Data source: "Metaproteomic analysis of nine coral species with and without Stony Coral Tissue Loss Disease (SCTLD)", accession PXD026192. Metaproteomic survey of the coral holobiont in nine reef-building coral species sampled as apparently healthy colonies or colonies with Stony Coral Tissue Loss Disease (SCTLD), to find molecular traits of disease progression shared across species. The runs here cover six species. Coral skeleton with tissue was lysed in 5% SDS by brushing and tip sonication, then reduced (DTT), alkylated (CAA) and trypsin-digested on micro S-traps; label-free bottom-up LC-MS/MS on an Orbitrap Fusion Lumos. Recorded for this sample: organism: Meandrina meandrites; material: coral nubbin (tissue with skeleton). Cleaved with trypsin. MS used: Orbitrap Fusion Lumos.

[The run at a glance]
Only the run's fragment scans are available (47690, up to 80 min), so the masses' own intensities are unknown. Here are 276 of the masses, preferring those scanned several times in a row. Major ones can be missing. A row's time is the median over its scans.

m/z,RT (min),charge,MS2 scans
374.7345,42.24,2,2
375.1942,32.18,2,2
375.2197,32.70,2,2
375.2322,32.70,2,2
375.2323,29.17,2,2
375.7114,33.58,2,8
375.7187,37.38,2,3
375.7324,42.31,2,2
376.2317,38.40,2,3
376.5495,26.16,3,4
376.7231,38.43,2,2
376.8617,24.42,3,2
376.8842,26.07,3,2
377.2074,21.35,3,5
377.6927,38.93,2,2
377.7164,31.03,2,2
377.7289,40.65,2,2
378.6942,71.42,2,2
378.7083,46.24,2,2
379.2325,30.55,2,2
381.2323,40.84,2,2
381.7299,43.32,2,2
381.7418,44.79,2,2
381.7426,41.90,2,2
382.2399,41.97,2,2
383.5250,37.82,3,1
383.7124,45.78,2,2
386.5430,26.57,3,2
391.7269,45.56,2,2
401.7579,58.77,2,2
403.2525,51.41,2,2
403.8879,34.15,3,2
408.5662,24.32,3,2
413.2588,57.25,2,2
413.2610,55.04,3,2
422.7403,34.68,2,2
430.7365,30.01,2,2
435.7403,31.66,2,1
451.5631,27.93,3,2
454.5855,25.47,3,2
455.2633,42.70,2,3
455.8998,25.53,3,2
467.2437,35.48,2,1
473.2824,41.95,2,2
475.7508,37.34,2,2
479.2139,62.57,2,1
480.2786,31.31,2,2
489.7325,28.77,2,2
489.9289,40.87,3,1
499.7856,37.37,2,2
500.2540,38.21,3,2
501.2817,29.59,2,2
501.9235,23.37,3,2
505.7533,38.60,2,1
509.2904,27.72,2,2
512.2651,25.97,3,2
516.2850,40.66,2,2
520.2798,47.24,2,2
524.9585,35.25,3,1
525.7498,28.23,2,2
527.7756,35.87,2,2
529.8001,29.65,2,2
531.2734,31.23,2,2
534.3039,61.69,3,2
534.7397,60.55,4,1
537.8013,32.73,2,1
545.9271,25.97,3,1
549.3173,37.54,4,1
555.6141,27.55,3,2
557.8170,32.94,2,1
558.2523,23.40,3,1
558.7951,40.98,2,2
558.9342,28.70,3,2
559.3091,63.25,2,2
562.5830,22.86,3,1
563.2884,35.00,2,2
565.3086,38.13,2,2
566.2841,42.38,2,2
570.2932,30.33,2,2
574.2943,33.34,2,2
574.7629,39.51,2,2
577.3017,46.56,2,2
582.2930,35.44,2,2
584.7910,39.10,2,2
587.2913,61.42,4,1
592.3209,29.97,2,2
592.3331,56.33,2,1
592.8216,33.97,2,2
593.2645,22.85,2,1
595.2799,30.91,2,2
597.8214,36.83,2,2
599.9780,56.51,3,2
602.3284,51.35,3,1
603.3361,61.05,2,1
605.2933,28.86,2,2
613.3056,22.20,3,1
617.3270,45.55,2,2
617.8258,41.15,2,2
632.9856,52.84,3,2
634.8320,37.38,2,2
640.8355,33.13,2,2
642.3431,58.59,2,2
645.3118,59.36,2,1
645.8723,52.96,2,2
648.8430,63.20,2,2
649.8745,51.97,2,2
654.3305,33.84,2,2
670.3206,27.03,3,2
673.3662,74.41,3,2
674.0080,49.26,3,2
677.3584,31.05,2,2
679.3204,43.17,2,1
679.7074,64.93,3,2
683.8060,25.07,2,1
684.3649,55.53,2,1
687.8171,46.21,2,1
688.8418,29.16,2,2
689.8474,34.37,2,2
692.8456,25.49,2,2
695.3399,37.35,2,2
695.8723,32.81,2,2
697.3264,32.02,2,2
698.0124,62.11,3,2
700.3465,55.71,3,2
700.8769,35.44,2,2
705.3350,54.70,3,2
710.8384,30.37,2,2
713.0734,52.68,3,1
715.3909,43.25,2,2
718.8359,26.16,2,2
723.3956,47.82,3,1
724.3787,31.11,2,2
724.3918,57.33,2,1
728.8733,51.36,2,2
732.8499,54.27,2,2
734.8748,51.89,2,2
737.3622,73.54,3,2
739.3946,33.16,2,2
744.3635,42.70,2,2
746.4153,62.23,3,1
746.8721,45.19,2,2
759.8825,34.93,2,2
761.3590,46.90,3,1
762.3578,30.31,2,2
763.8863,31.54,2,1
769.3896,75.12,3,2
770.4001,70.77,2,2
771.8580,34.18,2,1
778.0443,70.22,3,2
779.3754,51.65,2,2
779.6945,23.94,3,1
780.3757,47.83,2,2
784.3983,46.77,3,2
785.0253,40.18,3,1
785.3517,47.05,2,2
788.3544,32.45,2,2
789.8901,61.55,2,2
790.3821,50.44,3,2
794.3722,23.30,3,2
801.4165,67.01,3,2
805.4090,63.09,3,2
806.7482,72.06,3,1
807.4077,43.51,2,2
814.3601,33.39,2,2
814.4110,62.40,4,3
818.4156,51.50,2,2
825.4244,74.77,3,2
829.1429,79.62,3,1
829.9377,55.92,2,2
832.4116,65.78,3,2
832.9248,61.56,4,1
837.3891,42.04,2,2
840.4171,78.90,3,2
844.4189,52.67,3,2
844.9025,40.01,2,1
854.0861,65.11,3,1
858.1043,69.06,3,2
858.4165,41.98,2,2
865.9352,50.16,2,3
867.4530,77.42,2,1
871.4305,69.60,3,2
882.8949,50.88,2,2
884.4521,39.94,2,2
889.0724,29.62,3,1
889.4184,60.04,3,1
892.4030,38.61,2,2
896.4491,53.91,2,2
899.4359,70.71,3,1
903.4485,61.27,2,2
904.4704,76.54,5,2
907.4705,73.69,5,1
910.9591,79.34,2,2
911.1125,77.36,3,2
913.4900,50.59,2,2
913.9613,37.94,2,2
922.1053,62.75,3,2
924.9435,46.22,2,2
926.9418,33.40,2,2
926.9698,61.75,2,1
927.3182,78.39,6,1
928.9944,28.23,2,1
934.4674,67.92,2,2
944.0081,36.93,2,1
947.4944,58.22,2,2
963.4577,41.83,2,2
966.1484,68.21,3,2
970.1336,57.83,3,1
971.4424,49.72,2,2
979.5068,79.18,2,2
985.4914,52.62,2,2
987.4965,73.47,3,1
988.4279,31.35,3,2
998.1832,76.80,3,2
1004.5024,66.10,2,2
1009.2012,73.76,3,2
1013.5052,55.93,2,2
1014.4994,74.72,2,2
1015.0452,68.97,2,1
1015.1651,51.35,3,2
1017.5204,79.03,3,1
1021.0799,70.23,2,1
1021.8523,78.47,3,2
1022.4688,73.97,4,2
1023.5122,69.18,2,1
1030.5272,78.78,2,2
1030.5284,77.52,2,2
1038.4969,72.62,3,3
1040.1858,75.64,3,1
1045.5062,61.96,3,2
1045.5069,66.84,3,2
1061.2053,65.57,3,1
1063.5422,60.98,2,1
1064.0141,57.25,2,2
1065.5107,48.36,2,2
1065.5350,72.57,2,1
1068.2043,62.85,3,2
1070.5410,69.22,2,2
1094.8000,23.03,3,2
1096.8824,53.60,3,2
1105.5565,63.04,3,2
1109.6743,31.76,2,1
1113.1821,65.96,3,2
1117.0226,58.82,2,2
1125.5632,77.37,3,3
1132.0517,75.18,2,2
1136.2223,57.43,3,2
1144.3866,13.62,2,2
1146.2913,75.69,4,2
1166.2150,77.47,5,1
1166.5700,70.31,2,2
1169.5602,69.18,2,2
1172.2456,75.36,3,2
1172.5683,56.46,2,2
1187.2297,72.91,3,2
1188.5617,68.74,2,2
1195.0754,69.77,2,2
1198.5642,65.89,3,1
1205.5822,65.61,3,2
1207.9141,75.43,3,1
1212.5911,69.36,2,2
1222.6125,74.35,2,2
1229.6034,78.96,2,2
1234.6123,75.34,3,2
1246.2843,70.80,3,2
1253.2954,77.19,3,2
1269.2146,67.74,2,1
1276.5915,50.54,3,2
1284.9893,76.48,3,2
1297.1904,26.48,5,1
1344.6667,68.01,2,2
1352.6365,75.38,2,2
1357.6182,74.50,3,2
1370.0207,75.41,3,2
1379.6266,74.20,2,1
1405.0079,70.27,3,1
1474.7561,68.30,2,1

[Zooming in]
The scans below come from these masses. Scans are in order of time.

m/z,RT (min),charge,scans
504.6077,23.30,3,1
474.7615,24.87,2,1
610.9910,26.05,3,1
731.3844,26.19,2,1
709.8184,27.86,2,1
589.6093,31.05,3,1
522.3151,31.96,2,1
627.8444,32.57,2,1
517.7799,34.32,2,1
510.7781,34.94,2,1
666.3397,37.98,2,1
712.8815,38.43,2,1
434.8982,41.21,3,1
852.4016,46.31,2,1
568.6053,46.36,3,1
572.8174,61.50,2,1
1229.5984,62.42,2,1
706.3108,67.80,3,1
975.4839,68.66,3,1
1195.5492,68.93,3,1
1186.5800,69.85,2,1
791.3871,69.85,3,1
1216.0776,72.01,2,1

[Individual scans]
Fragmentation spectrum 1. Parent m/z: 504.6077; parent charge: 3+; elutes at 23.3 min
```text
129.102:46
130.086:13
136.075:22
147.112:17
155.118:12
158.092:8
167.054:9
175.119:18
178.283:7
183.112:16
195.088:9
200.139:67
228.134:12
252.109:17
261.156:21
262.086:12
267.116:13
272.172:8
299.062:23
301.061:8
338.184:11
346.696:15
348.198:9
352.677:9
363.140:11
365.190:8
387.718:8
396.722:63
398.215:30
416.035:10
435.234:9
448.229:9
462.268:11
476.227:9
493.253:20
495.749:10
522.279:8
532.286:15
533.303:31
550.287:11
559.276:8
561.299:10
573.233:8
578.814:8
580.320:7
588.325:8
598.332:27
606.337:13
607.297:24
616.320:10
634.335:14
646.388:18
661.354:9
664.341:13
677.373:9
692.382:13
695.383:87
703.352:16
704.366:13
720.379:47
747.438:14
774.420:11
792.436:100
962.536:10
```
Assignments: 129.102 = y_1-H2O+; 130.086 = y_1-NH3+; 147.112 = y_1+; 195.088 = internal GH; 200.139 = a_2+; 228.134 = b_2+; 252.109 = internal HN; 261.156 = y_2+; 338.184 = b_3-H2O+; 348.198 = y_6++; 387.718 = y_7-H2O++; 396.722 = y_7++; 398.215 = y_3+; 435.234 = internal PSIH; 532.286 = internal PPSIH; 578.814 = y_11++; 580.320 = y_5-H2O+; 598.332 = y_5+; 607.297 = b_6+; 634.335 = y_12-NH3++; 677.373 = y_6-H2O+; 692.382 = a_7+; 695.383 = y_6+; 703.352 = b_7-NH3+; 720.379 = b_7+; 774.420 = y_7-H2O+; 792.436 = y_7+; 962.536 = y_9+
Top candidate: NLQGHGLPPSIHNK
Certainty: very high

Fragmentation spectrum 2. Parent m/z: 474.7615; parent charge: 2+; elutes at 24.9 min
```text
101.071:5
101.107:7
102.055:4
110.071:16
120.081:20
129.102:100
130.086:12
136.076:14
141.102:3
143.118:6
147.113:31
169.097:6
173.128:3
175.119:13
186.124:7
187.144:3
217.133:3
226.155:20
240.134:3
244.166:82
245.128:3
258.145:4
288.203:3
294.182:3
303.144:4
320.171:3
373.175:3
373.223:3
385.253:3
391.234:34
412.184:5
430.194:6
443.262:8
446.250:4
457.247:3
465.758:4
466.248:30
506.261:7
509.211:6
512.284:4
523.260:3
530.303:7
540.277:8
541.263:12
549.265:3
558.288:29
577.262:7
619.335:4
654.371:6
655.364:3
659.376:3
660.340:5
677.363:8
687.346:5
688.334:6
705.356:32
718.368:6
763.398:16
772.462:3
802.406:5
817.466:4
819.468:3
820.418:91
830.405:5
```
Assignments: 101.107 = a_1+; 102.055 = imm E; 120.081 = imm F; 129.102 = y_1-H2O+; 130.086 = y_1-NH3+; 147.113 = y_1+; 186.124 = internal KG; 217.133 = internal FP-CO; 226.155 = y_2-H2O+; 240.134 = b_2-H2O+; 244.166 = y_2+; 245.128 = internal FP; 258.145 = b_2+; 373.223 = y_3-H2O+; 391.234 = y_3+; 430.194 = internal EKGD; 443.262 = b_4+; 465.758 = precursor-H2O++; 466.248 = precursor-NH3++; 506.261 = y_4+; 540.277 = b_5-H2O+; 541.263 = b_5-NH3+; 558.288 = b_5+; 677.363 = a_6+; 687.346 = b_6-H2O+; 688.334 = b_6-NH3+; 705.356 = b_6+; 802.406 = b_7+; 820.418 = y_7+
Top candidate: KEKGDFPK
Certainty: very high

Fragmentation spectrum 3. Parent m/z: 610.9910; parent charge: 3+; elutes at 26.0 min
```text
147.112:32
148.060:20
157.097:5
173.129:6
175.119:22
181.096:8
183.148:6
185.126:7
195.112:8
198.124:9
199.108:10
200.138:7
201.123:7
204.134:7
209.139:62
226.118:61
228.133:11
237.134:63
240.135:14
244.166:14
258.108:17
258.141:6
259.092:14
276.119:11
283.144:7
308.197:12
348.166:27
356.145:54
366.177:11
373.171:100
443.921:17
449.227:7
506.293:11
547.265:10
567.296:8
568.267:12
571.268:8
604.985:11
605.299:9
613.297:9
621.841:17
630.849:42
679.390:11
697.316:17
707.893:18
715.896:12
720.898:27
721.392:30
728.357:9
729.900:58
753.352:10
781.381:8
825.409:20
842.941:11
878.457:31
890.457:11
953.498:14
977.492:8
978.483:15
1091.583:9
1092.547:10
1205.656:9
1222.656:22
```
Assignments: 148.060 = y_1+; 181.096 = internal PT-H2O; 195.112 = internal PP; 198.124 = internal PQ-CO; 199.108 = internal PT; 209.139 = a_2+; 226.118 = internal PQ; 237.134 = b_2+; 258.108 = y_2-H2O+; 259.092 = y_2-NH3+; 276.119 = y_2+; 308.197 = internal PPL; 348.166 = b_3-H2O+; 356.145 = y_3-NH3+; 366.177 = b_3+; 373.171 = y_3+; 506.293 = internal PPLPT; 568.267 = b_5+; 571.268 = y_5+; 604.985 = precursor-H2O+++; 621.841 = b_11-H2O++; 630.849 = b_11++; 697.316 = b_6+; 720.898 = b_13-H2O++; 721.392 = b_13-NH3++; 729.900 = b_13++; 825.409 = b_7+; 878.457 = y_8+; 953.498 = b_8+
Top candidate: HVETTEKKPPLPTPQE
Certainty: very high

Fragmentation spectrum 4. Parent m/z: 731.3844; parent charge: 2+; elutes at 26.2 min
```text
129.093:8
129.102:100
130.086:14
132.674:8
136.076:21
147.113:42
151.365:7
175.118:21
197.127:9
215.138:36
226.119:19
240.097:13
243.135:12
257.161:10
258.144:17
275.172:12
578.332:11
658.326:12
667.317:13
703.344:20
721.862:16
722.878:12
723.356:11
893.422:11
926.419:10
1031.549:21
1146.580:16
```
Assignments: no assignments
Top candidate: none found

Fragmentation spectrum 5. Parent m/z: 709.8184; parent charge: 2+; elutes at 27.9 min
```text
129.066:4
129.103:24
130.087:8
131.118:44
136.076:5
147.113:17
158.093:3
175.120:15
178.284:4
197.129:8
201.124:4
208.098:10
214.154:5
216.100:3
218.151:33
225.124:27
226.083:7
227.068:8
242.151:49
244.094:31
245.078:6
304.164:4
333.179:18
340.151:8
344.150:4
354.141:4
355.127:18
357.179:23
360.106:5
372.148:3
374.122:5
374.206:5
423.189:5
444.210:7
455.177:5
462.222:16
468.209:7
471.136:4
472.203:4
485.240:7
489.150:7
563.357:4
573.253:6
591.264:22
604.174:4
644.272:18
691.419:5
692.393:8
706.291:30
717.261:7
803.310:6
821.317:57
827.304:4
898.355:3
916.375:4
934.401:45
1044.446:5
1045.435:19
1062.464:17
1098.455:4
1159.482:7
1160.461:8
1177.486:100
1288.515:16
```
Assignments: 129.103 = y_1-H2O+; 130.087 = y_1-NH3+; 147.113 = y_1+; 201.124 = y_2-NH3+; 214.154 = a_2+; 216.100 = internal QD-CO; 218.151 = y_2+; 225.124 = b_2-NH3+; 227.068 = internal DE-H2O; 242.151 = b_2+; 244.094 = internal QD; 245.078 = internal DE; 333.179 = y_3+; 340.151 = b_3-NH3+; 357.179 = b_3+; 360.106 = internal DDE; 374.122 = internal DEE; 444.210 = y_4-H2O+; 462.222 = y_4+; 468.209 = b_4-NH3+; 472.203 = internal DQLD; 485.240 = b_4+; 489.150 = internal DDEE; 573.253 = y_5-H2O+; 591.264 = y_5+; 644.272 = y_11-H2O++; 706.291 = y_6+; 803.310 = y_7-H2O+; 821.317 = y_7+; 934.401 = y_8+; 1044.446 = y_9-H2O+; 1045.435 = y_9-NH3+; 1062.464 = y_9+; 1159.482 = y_10-H2O+; 1160.461 = y_10-NH3+; 1177.486 = y_10+; 1288.515 = y_11-NH3+
Top candidate: LQDQLDDEEDAK
Certainty: very high

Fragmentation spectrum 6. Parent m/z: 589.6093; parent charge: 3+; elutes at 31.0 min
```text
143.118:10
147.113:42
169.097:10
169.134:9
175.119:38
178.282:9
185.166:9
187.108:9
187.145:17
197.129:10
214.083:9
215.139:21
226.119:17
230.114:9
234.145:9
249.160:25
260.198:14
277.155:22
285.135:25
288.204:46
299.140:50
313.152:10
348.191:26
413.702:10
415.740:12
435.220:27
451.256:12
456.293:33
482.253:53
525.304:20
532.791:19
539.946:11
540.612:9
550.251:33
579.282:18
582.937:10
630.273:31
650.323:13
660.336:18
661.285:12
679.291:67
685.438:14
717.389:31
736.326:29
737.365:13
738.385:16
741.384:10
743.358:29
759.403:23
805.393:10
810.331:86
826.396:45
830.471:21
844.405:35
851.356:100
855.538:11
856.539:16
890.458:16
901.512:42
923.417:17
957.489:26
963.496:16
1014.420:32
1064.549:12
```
Assignments: 147.113 = y_1+; 234.145 = y_2+; 348.191 = y_3+; 413.702 = b_7-H2O++; 435.220 = y_4+; 550.251 = y_5+; 630.273 = b_5+; 661.285 = y_6-H2O+; 679.291 = y_6+; 743.358 = b_6+; 810.331 = y_7+; 826.396 = b_7-H2O+; 844.405 = b_7+; 923.417 = y_8+; 957.489 = b_8+
Top candidate: KQEEDLTLMEDSNSK
Certainty: very high

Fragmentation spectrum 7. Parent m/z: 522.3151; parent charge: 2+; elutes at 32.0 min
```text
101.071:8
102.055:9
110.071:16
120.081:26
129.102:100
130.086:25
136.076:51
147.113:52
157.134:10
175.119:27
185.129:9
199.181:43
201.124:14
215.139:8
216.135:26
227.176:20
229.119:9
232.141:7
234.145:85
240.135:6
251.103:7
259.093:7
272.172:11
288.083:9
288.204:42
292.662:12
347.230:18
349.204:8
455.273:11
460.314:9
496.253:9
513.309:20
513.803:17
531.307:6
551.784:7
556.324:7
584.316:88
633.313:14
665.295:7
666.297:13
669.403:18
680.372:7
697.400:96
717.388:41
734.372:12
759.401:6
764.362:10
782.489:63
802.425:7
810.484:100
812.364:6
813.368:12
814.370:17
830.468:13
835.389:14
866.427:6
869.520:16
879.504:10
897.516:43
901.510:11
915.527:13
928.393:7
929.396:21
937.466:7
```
Assignments: 101.071 = imm Q; 102.055 = imm E; 129.102 = y_1-H2O+; 130.086 = y_1-NH3+; 147.113 = y_1+; 199.181 = internal LL-CO; 201.124 = internal LS; 216.135 = y_2-H2O+; 227.176 = internal LL; 234.145 = y_2+; 292.662 = b_5++; 347.230 = y_3+; 349.204 = b_6++; 455.273 = b_4+; 460.314 = y_4+; 513.309 = precursor-H2O++; 513.803 = precursor-NH3++; 556.324 = a_5+; 584.316 = b_5+; 669.403 = a_6+; 680.372 = b_6-NH3+; 697.400 = b_6+; 782.489 = a_7+; 810.484 = b_7+; 869.520 = a_8+; 879.504 = b_8-H2O+; 897.516 = b_8+
Top candidate: RGLQELLSK
Certainty: very high

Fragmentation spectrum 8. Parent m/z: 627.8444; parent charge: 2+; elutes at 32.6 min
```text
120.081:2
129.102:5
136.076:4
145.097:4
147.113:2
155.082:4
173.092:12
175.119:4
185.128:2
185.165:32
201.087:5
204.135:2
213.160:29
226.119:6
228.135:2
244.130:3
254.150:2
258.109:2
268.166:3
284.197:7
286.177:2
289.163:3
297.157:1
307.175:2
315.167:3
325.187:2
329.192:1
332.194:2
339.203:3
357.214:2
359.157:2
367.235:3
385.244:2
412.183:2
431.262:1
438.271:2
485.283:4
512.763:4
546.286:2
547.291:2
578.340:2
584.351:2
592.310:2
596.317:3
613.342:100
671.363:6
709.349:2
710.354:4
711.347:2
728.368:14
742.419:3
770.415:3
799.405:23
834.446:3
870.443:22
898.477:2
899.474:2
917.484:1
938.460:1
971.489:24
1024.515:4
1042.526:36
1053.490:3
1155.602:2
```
Assignments: 145.097 = internal AT-CO; 155.082 = internal AT-H2O; 173.092 = internal AT; 175.119 = y_1+; 185.128 = internal LA; 185.165 = a_2+; 213.160 = b_2+; 226.119 = internal ATA-H2O; 228.135 = internal NL; 244.130 = internal ATA; 258.109 = internal AAD; 268.166 = internal LAT-H2O; 284.197 = b_3+; 286.177 = internal LAT; 289.163 = y_3+; 307.175 = y_6++; 315.167 = internal ATAA; 325.187 = internal PNL; 357.214 = internal LATA; 359.157 = internal TAAD; 367.235 = b_4-H2O+; 385.244 = b_4+; 438.271 = b_5-H2O+; 512.763 = y_11-H2O++; 596.317 = y_6-NH3+; 613.342 = y_6+; 710.354 = y_7-H2O+; 711.347 = y_7-NH3+; 728.368 = y_7+; 799.405 = y_8+; 870.443 = y_9+; 971.489 = y_10+; 1024.515 = y_11-H2O+; 1042.526 = y_11+; 1155.602 = y_12+
Top candidate: VLATAADPNLGGR
Certainty: very high

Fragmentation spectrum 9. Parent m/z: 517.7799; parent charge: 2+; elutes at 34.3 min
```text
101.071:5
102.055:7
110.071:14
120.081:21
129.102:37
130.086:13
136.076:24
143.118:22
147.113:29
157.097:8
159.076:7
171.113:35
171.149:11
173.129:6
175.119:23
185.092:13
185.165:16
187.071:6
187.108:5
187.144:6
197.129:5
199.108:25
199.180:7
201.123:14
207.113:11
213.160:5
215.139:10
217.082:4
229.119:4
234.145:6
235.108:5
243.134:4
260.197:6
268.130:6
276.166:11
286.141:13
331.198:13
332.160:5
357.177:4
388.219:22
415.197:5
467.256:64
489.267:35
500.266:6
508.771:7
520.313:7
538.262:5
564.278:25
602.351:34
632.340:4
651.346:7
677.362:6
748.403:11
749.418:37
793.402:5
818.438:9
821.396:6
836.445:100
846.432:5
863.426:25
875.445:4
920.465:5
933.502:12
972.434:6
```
Assignments: 120.081 = imm F; 129.102 = y_1-H2O+; 130.086 = y_1-NH3+; 147.113 = y_1+; 157.097 = internal PS-CO; 159.076 = internal TG; 171.113 = a_2+; 185.092 = internal PS; 187.144 = internal LT-CO; 197.129 = internal LT-H2O; 199.108 = b_2+; 207.113 = internal SF-CO; 215.139 = internal LT; 234.145 = y_2+; 235.108 = internal SF; 268.130 = b_3-H2O+; 286.141 = b_3+; 331.198 = y_3+; 332.160 = internal PSF; 388.219 = y_4+; 415.197 = b_4-H2O+; 467.256 = y_9++; 489.267 = y_5+; 508.771 = precursor-H2O++; 602.351 = y_6+; 749.418 = y_7+; 818.438 = y_8-H2O+; 836.445 = y_8+; 933.502 = y_9+
Top candidate: TPSFLTGPSK
Certainty: very high

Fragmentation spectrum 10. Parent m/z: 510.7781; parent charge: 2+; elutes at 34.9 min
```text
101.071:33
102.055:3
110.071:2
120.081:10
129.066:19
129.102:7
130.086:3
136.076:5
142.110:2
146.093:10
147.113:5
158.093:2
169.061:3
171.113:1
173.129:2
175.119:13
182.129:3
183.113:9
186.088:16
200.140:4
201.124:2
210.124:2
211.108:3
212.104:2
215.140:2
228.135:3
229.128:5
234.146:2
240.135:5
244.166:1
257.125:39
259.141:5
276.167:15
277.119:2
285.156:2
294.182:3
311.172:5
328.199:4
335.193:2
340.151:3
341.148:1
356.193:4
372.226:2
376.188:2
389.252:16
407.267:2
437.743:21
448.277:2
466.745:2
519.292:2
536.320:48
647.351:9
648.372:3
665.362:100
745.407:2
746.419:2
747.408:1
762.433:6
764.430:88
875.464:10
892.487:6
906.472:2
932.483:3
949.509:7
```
Assignments: 101.071 = a_2+; 120.081 = imm F; 129.066 = b_2+; 129.102 = y_1-H2O+; 130.086 = y_1-NH3+; 147.113 = y_1+; 158.093 = internal GQ-CO; 171.113 = internal GL; 186.088 = internal GQ; 200.140 = internal QV-CO; 228.135 = internal QV; 229.128 = a_3+; 234.146 = y_2+; 257.125 = b_3+; 285.156 = internal GQV; 328.199 = a_4+; 356.193 = b_4+; 437.743 = y_8-H2O++; 466.745 = y_9-NH3++; 647.351 = y_6-H2O+; 665.362 = y_6+; 746.419 = y_7-H2O+; 747.408 = y_7-NH3+; 764.430 = y_7+; 875.464 = y_8-NH3+; 892.487 = y_8+; 932.483 = y_9-NH3+; 949.509 = y_9+
Top candidate: AGQVFGLNSK
Certainty: high

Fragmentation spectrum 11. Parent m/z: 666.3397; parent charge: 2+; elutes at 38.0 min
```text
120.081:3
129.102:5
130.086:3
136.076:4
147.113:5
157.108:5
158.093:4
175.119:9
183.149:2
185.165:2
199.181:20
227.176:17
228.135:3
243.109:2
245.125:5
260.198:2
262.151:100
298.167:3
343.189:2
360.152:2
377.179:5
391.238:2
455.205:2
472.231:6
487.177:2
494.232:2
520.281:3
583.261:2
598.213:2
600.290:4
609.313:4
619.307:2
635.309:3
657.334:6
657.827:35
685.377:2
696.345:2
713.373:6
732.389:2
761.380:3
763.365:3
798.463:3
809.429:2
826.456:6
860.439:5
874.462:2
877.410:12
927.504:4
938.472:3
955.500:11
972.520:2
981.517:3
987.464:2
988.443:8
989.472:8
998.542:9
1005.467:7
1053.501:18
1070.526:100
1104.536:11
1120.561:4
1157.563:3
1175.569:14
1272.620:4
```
Assignments: 157.108 = y_1-H2O+; 158.093 = y_1-NH3+; 175.119 = y_1+; 199.181 = internal LL-CO; 227.176 = internal LL; 245.125 = y_2-NH3+; 262.151 = y_2+; 360.152 = y_3-NH3+; 377.179 = y_3+; 600.290 = b_5+; 619.307 = y_5+; 657.334 = precursor-H2O++; 657.827 = precursor-NH3++; 685.377 = a_6+; 713.373 = b_6+; 732.389 = y_6+; 798.463 = a_7+; 826.456 = b_7+; 927.504 = a_8+; 955.500 = b_8+; 1070.526 = b_9+; 1157.563 = b_10+
Top candidate: EIEDLLLEDSR
Certainty: high

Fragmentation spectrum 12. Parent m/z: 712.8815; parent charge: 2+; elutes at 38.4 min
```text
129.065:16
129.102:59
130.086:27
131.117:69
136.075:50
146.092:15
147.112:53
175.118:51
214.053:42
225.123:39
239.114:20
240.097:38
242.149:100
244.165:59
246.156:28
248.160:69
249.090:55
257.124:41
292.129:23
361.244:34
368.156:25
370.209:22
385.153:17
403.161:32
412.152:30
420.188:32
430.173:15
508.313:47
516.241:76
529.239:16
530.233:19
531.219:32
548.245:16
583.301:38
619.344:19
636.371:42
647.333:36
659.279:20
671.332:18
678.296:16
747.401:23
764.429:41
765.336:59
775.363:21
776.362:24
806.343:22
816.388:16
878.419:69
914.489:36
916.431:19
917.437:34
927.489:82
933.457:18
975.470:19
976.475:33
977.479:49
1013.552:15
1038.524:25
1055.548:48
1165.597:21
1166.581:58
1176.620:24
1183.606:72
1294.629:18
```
Assignments: 129.102 = y_1-H2O+; 130.086 = y_1-NH3+; 136.075 = imm Y; 147.112 = y_1+; 225.123 = b_2-NH3+; 242.149 = b_2+; 248.160 = y_2+; 257.124 = internal QQ; 292.129 = internal QY; 361.244 = y_3+; 370.209 = b_3+; 420.188 = internal QQY; 508.313 = y_4+; 548.245 = internal QQQY; 583.301 = y_9-H2O++; 619.344 = y_5-NH3+; 636.371 = y_5+; 647.333 = y_10-H2O++; 747.401 = y_6-NH3+; 764.429 = y_6+; 917.437 = b_7+; 927.489 = y_7+; 1038.524 = y_8-NH3+; 1055.548 = y_8+; 1165.597 = y_9-H2O+; 1166.581 = y_9-NH3+; 1183.606 = y_9+; 1294.629 = y_10-NH3+
Top candidate: LQQQYQQFLTK
Certainty: very high

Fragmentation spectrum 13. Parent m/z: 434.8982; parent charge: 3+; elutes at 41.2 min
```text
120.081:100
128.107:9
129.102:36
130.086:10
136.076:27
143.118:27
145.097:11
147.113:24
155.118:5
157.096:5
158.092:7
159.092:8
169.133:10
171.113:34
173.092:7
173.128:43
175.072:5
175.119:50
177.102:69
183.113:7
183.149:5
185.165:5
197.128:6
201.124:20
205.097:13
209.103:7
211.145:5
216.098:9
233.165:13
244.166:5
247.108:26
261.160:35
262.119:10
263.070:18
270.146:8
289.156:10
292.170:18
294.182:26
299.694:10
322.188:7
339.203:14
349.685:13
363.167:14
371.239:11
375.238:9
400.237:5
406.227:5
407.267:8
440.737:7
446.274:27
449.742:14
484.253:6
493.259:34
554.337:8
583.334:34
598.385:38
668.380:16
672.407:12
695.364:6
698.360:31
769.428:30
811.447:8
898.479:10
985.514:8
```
Assignments: 120.081 = imm F; 158.092 = y_1-NH3+; 173.128 = internal LS-CO; 175.072 = internal SS; 175.119 = y_1+; 177.102 = a_2+; 183.113 = internal LS-H2O; 201.124 = internal LS; 205.097 = b_2+; 209.103 = internal HA; 233.165 = internal FL-CO; 261.160 = internal FL; 292.170 = y_5++; 349.685 = y_6++; 375.238 = y_3+; 406.227 = y_7++; 440.737 = y_8-H2O++; 446.274 = y_4+; 449.742 = y_8++; 484.253 = y_9-H2O++; 493.259 = y_9++; 583.334 = y_5+; 698.360 = y_6+; 811.447 = y_7+; 898.479 = y_8+; 985.514 = y_9+
Top candidate: GFLSSLDHASIR
Certainty: very high

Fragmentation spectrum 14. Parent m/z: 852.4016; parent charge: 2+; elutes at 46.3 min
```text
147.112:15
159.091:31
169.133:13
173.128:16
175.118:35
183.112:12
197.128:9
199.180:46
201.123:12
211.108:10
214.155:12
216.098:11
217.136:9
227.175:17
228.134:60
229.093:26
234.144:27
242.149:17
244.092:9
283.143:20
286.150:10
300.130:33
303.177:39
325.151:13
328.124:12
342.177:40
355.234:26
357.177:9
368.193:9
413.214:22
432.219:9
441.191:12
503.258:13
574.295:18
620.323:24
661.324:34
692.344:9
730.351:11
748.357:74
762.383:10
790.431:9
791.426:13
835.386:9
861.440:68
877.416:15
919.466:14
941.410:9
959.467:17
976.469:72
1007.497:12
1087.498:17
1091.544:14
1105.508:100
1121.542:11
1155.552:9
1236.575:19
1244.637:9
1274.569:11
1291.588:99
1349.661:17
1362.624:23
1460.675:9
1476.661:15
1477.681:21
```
Assignments: 159.091 = imm W; 173.128 = internal LS-CO; 175.118 = y_1+; 183.112 = internal LS-H2O; 201.123 = internal LS; 211.108 = b_2-NH3+; 228.134 = b_2+; 229.093 = internal NN; 286.150 = y_2-NH3+; 300.130 = internal NNA; 303.177 = y_2+; 325.151 = b_3-NH3+; 342.177 = b_3+; 413.214 = b_4+; 432.219 = y_3+; 503.258 = y_4+; 574.295 = y_5+; 661.324 = y_6+; 730.351 = y_7-H2O+; 748.357 = y_7+; 861.440 = y_8+; 976.469 = y_9+; 1087.498 = y_10-H2O+; 1105.508 = y_10+; 1274.569 = y_11-NH3+; 1291.588 = y_11+; 1362.624 = y_12+; 1476.661 = y_13+
Top candidate: INNAWEDLSSAAEQR
Certainty: very high

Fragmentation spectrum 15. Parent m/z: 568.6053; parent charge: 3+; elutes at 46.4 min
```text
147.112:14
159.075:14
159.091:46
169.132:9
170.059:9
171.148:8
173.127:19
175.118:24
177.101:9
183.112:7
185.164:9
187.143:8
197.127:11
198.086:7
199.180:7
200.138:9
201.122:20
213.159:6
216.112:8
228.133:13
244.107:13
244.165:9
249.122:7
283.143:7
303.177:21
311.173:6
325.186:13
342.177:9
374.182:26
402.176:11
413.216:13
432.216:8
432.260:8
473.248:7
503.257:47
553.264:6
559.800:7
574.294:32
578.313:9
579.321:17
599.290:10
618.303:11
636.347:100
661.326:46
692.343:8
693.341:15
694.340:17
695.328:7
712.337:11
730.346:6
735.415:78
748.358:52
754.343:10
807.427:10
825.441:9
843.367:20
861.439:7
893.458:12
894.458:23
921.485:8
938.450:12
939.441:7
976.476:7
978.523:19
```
Same neutral mass as scan 14, at another charge and at about the same time. Shared peaks include scan 14's y_2+, y_3+, y_4+, y_5+, y_6+, y_7+, y_8+ and y_9+.
Assignments: 159.091 = imm W; 175.118 = y_1+; 200.138 = a_2+; 228.133 = b_2+; 303.177 = y_2+; 342.177 = b_3+; 413.216 = b_4+; 432.216 = y_3+; 503.257 = y_4+; 553.264 = y_10++; 574.294 = y_5+; 599.290 = b_5+; 661.326 = y_6+; 730.346 = y_7-H2O+; 748.358 = y_7+; 843.367 = b_7+; 861.439 = y_8+; 938.450 = b_8-H2O+; 976.476 = y_9+
Top candidate: INNAWEDLSSAAEQR
Certainty: very high

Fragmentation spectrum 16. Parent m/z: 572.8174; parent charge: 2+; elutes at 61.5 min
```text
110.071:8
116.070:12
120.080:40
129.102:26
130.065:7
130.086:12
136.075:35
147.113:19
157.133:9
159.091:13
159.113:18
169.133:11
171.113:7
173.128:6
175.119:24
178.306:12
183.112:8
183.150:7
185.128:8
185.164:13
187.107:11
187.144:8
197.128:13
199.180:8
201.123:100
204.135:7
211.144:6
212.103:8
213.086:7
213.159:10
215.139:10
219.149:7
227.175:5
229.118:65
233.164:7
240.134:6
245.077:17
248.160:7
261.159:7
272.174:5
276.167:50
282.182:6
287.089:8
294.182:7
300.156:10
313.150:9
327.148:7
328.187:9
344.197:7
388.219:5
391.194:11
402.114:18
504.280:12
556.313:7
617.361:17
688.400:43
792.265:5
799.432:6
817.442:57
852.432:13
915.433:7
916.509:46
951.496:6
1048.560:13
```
Assignments: 157.133 = internal AL-CO; 175.119 = y_1+; 185.128 = internal AL; 185.164 = internal IV-CO; 199.180 = internal LL-CO; 201.123 = a_2+; 213.159 = internal IV; 227.175 = internal LL; 229.118 = b_2+; 276.167 = y_2+; 300.156 = internal VEA; 328.187 = b_3+; 391.194 = y_3+; 504.280 = y_4+; 617.361 = y_5+; 688.400 = y_6+; 799.432 = y_7-H2O+; 817.442 = y_7+; 916.509 = y_8+
Top candidate: DIVEALLDTR
Certainty: very high

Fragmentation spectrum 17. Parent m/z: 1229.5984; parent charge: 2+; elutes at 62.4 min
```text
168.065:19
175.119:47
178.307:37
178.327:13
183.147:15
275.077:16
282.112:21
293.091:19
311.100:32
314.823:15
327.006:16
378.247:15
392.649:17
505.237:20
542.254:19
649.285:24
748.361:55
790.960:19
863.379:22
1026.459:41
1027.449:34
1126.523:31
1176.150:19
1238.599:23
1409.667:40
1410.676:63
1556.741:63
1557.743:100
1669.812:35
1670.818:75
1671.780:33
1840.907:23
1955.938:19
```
Assignments: 175.119 = y_1+; 505.237 = y_5+; 649.285 = y_7+; 748.361 = y_8+; 863.379 = y_9+; 1026.459 = y_10+; 1238.599 = y_12+; 1409.667 = y_14+; 1410.676 = y_14+ isotope; 1556.741 = y_15+; 1557.743 = y_15+ isotope; 1669.812 = y_16+; 1670.818 = y_16+ isotope
Top candidate: VSSTENGIIFGNIVYDVSGGTGDR with an M+1 precursor
Certainty: low
Alternative assignments: VSSTEN(deam)GIIFGNIVYDVSGGTGDR, very low

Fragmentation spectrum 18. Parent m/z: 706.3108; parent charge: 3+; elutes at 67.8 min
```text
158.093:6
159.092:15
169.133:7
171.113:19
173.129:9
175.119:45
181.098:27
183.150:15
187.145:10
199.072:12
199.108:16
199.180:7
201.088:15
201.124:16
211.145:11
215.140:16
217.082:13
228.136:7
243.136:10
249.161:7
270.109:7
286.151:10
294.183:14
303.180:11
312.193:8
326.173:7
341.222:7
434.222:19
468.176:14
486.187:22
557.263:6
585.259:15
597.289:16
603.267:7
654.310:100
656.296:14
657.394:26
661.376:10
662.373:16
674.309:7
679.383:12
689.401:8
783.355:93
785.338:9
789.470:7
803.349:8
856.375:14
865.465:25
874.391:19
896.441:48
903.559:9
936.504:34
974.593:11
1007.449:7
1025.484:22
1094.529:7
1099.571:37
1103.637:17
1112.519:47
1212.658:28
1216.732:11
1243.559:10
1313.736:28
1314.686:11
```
Assignments: 158.093 = y_1-NH3+; 171.113 = internal VA; 175.119 = y_1+; 199.072 = b_2-H2O+; 201.088 = internal AE; 215.140 = internal EI-CO; 217.082 = b_2+; 243.136 = internal EI; 270.109 = b_3-H2O+; 286.151 = y_2-NH3+; 303.180 = y_2+; 434.222 = y_3+; 486.187 = b_5-H2O+; 585.259 = b_6-H2O+; 597.289 = y_4+; 603.267 = b_6+; 654.310 = y_5+; 656.296 = b_7-H2O+; 674.309 = b_7+; 783.355 = y_6+; 785.338 = b_8-H2O+; 803.349 = b_8+; 856.375 = b_9-H2O+; 874.391 = b_9+; 896.441 = y_7+; 1025.484 = y_8+; 1243.559 = y_10+
Top candidate: ESATDVAEAM(ox)AEIEGYMQR
Certainty: very high

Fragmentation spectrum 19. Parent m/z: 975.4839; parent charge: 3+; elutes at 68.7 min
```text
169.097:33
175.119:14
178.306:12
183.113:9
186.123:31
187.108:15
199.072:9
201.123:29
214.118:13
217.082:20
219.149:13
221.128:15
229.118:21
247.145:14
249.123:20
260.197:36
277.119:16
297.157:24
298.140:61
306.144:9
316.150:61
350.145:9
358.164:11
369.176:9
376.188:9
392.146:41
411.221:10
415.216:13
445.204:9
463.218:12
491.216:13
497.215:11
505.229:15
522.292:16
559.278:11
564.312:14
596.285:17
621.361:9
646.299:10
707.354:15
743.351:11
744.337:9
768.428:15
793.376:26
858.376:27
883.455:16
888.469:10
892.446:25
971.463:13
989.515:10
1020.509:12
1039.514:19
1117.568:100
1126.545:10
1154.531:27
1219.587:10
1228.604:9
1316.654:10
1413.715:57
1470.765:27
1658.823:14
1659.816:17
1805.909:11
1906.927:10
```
Assignments: 169.097 = b_2-H2O+; 183.113 = internal VT-H2O; 187.108 = b_2+; 199.072 = internal SE-H2O; 201.123 = internal VT; 217.082 = internal SE; 219.149 = internal VF-CO; 221.128 = internal TF-CO; 229.118 = internal EV; 247.145 = internal VF; 249.123 = internal TF; 260.197 = y_2+; 277.119 = internal FE; 297.157 = internal PAQ; 298.140 = b_3-H2O+; 306.144 = internal TFG; 316.150 = b_3+; 350.145 = internal PHD; 358.164 = internal EDL; 376.188 = internal EVF; 392.146 = internal FED; 415.216 = b_4+; 463.218 = internal SEVF; 491.216 = internal VFED; 497.215 = internal PHDF; 505.229 = internal EVFE; 522.292 = y_4+; 596.285 = internal PHDFV; 621.361 = y_5+; 707.354 = y_12++; 743.351 = internal PHDFVF; 768.428 = y_6+; 883.455 = y_7+; 1020.509 = y_8+; 1117.568 = y_9+; 1228.604 = y_10-NH3+; 1316.654 = y_11+; 1413.715 = y_12+; 1658.823 = y_15+; 1659.816 = y_15+ isotope; 1906.927 = y_17+
Top candidate: VSEVFEDLVTFGSTPAQPHDFVFDLK
Certainty: very high

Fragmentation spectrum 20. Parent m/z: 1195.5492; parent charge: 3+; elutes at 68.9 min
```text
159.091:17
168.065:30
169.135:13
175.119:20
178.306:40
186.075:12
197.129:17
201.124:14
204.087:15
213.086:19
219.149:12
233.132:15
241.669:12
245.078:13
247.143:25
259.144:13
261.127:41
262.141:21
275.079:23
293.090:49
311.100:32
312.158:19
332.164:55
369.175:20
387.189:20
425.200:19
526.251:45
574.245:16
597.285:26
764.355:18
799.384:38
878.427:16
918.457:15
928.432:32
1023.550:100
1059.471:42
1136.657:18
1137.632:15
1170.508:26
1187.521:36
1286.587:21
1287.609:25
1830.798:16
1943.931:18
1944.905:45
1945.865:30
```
Assignments: 262.141 = y_2+; 369.175 = b_4-H2O+; 387.189 = b_4+; 425.200 = y_3+; 526.251 = y_4+; 597.285 = y_5+; 799.384 = y_7+; 928.432 = y_8+; 1059.471 = y_9+; 1170.508 = y_10-NH3+; 1187.521 = y_10+; 1286.587 = y_11+
Top candidate: GIDTLEDVGC(cam)FGLTELGYGNNAVQMETTATYDK with an M+2 precursor
Certainty: moderate
Alternative assignments: GIDTLEDVGC(cam)FGLTELGYGNN(deam)AVQMETTATYDK with an M+1 precursor, very low; GIDTLEDVGC(cam)FGLTELGYGN(deam)NAVQMETTATYDK with an M+1 precursor, very low

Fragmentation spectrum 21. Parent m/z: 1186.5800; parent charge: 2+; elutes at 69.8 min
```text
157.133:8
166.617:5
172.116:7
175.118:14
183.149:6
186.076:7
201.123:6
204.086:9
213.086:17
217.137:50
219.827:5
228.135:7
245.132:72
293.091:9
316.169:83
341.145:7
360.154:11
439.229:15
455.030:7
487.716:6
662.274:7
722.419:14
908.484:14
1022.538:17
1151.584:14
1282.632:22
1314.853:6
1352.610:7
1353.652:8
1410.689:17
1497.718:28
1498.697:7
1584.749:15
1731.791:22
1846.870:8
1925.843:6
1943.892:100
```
Assignments: 175.118 = y_1+; 213.086 = internal PD; 217.137 = a_2+; 245.132 = b_2+; 316.169 = b_3+; 360.154 = internal PDF; 439.229 = y_3+; 722.419 = y_6+; 908.484 = y_7+; 1022.538 = y_8+; 1151.584 = y_9+; 1282.632 = y_10+; 1353.652 = y_11+; 1410.689 = y_12+; 1497.718 = y_13+; 1584.749 = y_14+; 1731.791 = y_15+; 1943.892 = y_17+
Top candidate: MIAIPDFSSGAMENWGLITYR
Certainty: very high

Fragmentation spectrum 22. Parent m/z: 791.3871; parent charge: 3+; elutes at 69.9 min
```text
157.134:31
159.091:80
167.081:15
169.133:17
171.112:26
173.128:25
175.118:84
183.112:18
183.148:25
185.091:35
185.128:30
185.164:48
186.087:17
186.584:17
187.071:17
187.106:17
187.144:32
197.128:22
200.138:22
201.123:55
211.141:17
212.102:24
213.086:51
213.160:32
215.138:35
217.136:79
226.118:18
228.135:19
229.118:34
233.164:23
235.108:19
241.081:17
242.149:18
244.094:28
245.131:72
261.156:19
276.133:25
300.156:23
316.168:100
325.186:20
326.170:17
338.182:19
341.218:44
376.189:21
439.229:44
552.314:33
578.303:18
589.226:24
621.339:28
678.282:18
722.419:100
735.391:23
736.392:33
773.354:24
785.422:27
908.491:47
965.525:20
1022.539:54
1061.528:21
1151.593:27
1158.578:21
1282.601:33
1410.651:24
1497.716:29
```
Same neutral mass as scan 21, in a different charge state and at about the same time. Shared peaks include that scan's b_3+, y_1+, y_3+, y_6+, y_7+, y_8+, y_9+ and y_13+.
Assignments: 159.091 = imm W; 175.118 = y_1+; 217.136 = a_2+; 245.131 = b_2+; 316.168 = b_3+; 326.170 = internal IPD; 338.182 = y_2+; 439.229 = y_3+; 552.314 = y_4+; 722.419 = y_6+; 908.491 = y_7+; 1022.539 = y_8+; 1151.593 = y_9+; 1497.716 = y_13+
Top candidate: MIAIPDFSSGAMENWGLITYR
Certainty: very high

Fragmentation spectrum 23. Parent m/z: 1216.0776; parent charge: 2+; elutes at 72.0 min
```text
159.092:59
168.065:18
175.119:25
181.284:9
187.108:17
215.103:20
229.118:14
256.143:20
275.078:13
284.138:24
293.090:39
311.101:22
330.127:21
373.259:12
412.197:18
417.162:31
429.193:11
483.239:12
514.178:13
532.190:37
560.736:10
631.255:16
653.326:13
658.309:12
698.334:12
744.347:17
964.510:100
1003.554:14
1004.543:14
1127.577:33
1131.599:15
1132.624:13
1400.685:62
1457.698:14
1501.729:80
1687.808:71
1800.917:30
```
Assignments: 159.092 = imm W; 175.119 = y_1+; 187.108 = a_2+; 215.103 = b_2+; 330.127 = b_3+; 417.162 = b_4+; 514.178 = b_5-H2O+; 532.190 = b_5+; 631.255 = b_6+; 653.326 = y_5+; 744.347 = b_7+; 964.510 = y_8+; 1127.577 = y_9+; 1400.685 = y_11+; 1501.729 = y_12+; 1687.808 = y_13+; 1800.917 = y_14+
Top candidate: DVDSDVLWTWSYPTITETFR
Certainty: very high

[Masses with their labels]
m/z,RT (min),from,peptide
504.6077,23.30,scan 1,NLQGHGLPPSIHNK
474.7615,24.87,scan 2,KEKGDFPK
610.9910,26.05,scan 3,HVETTEKKPPLPTPQE
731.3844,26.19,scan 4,unlabelled
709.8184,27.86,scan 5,LQDQLDDEEDAK
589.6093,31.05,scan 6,KQEEDLTLMEDSNSK
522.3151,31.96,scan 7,RGLQELLSK
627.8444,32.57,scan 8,VLATAADPNLGGR
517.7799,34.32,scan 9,TPSFLTGPSK
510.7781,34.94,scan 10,AGQVFGLNSK
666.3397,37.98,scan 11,EIEDLLLEDSR
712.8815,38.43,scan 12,LQQQYQQFLTK
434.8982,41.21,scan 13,GFLSSLDHASIR
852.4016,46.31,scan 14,INNAWEDLSSAAEQR
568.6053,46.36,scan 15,INNAWEDLSSAAEQR
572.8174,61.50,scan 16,DIVEALLDTR
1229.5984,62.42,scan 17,VSSTENGIIFGNIVYDVSGGTGDR with an M+1 precursor (uncertain)
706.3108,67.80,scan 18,ESATDVAEAM(ox)AEIEGYMQR
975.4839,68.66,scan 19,VSEVFEDLVTFGSTPAQPHDFVFDLK
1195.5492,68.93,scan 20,GIDTLEDVGC(cam)FGLTELGYGNNAVQMETTATYDK with an M+2 precursor (uncertain)
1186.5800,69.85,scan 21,MIAIPDFSSGAMENWGLITYR
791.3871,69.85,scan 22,MIAIPDFSSGAMENWGLITYR
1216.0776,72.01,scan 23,DVDSDVLWTWSYPTITETFR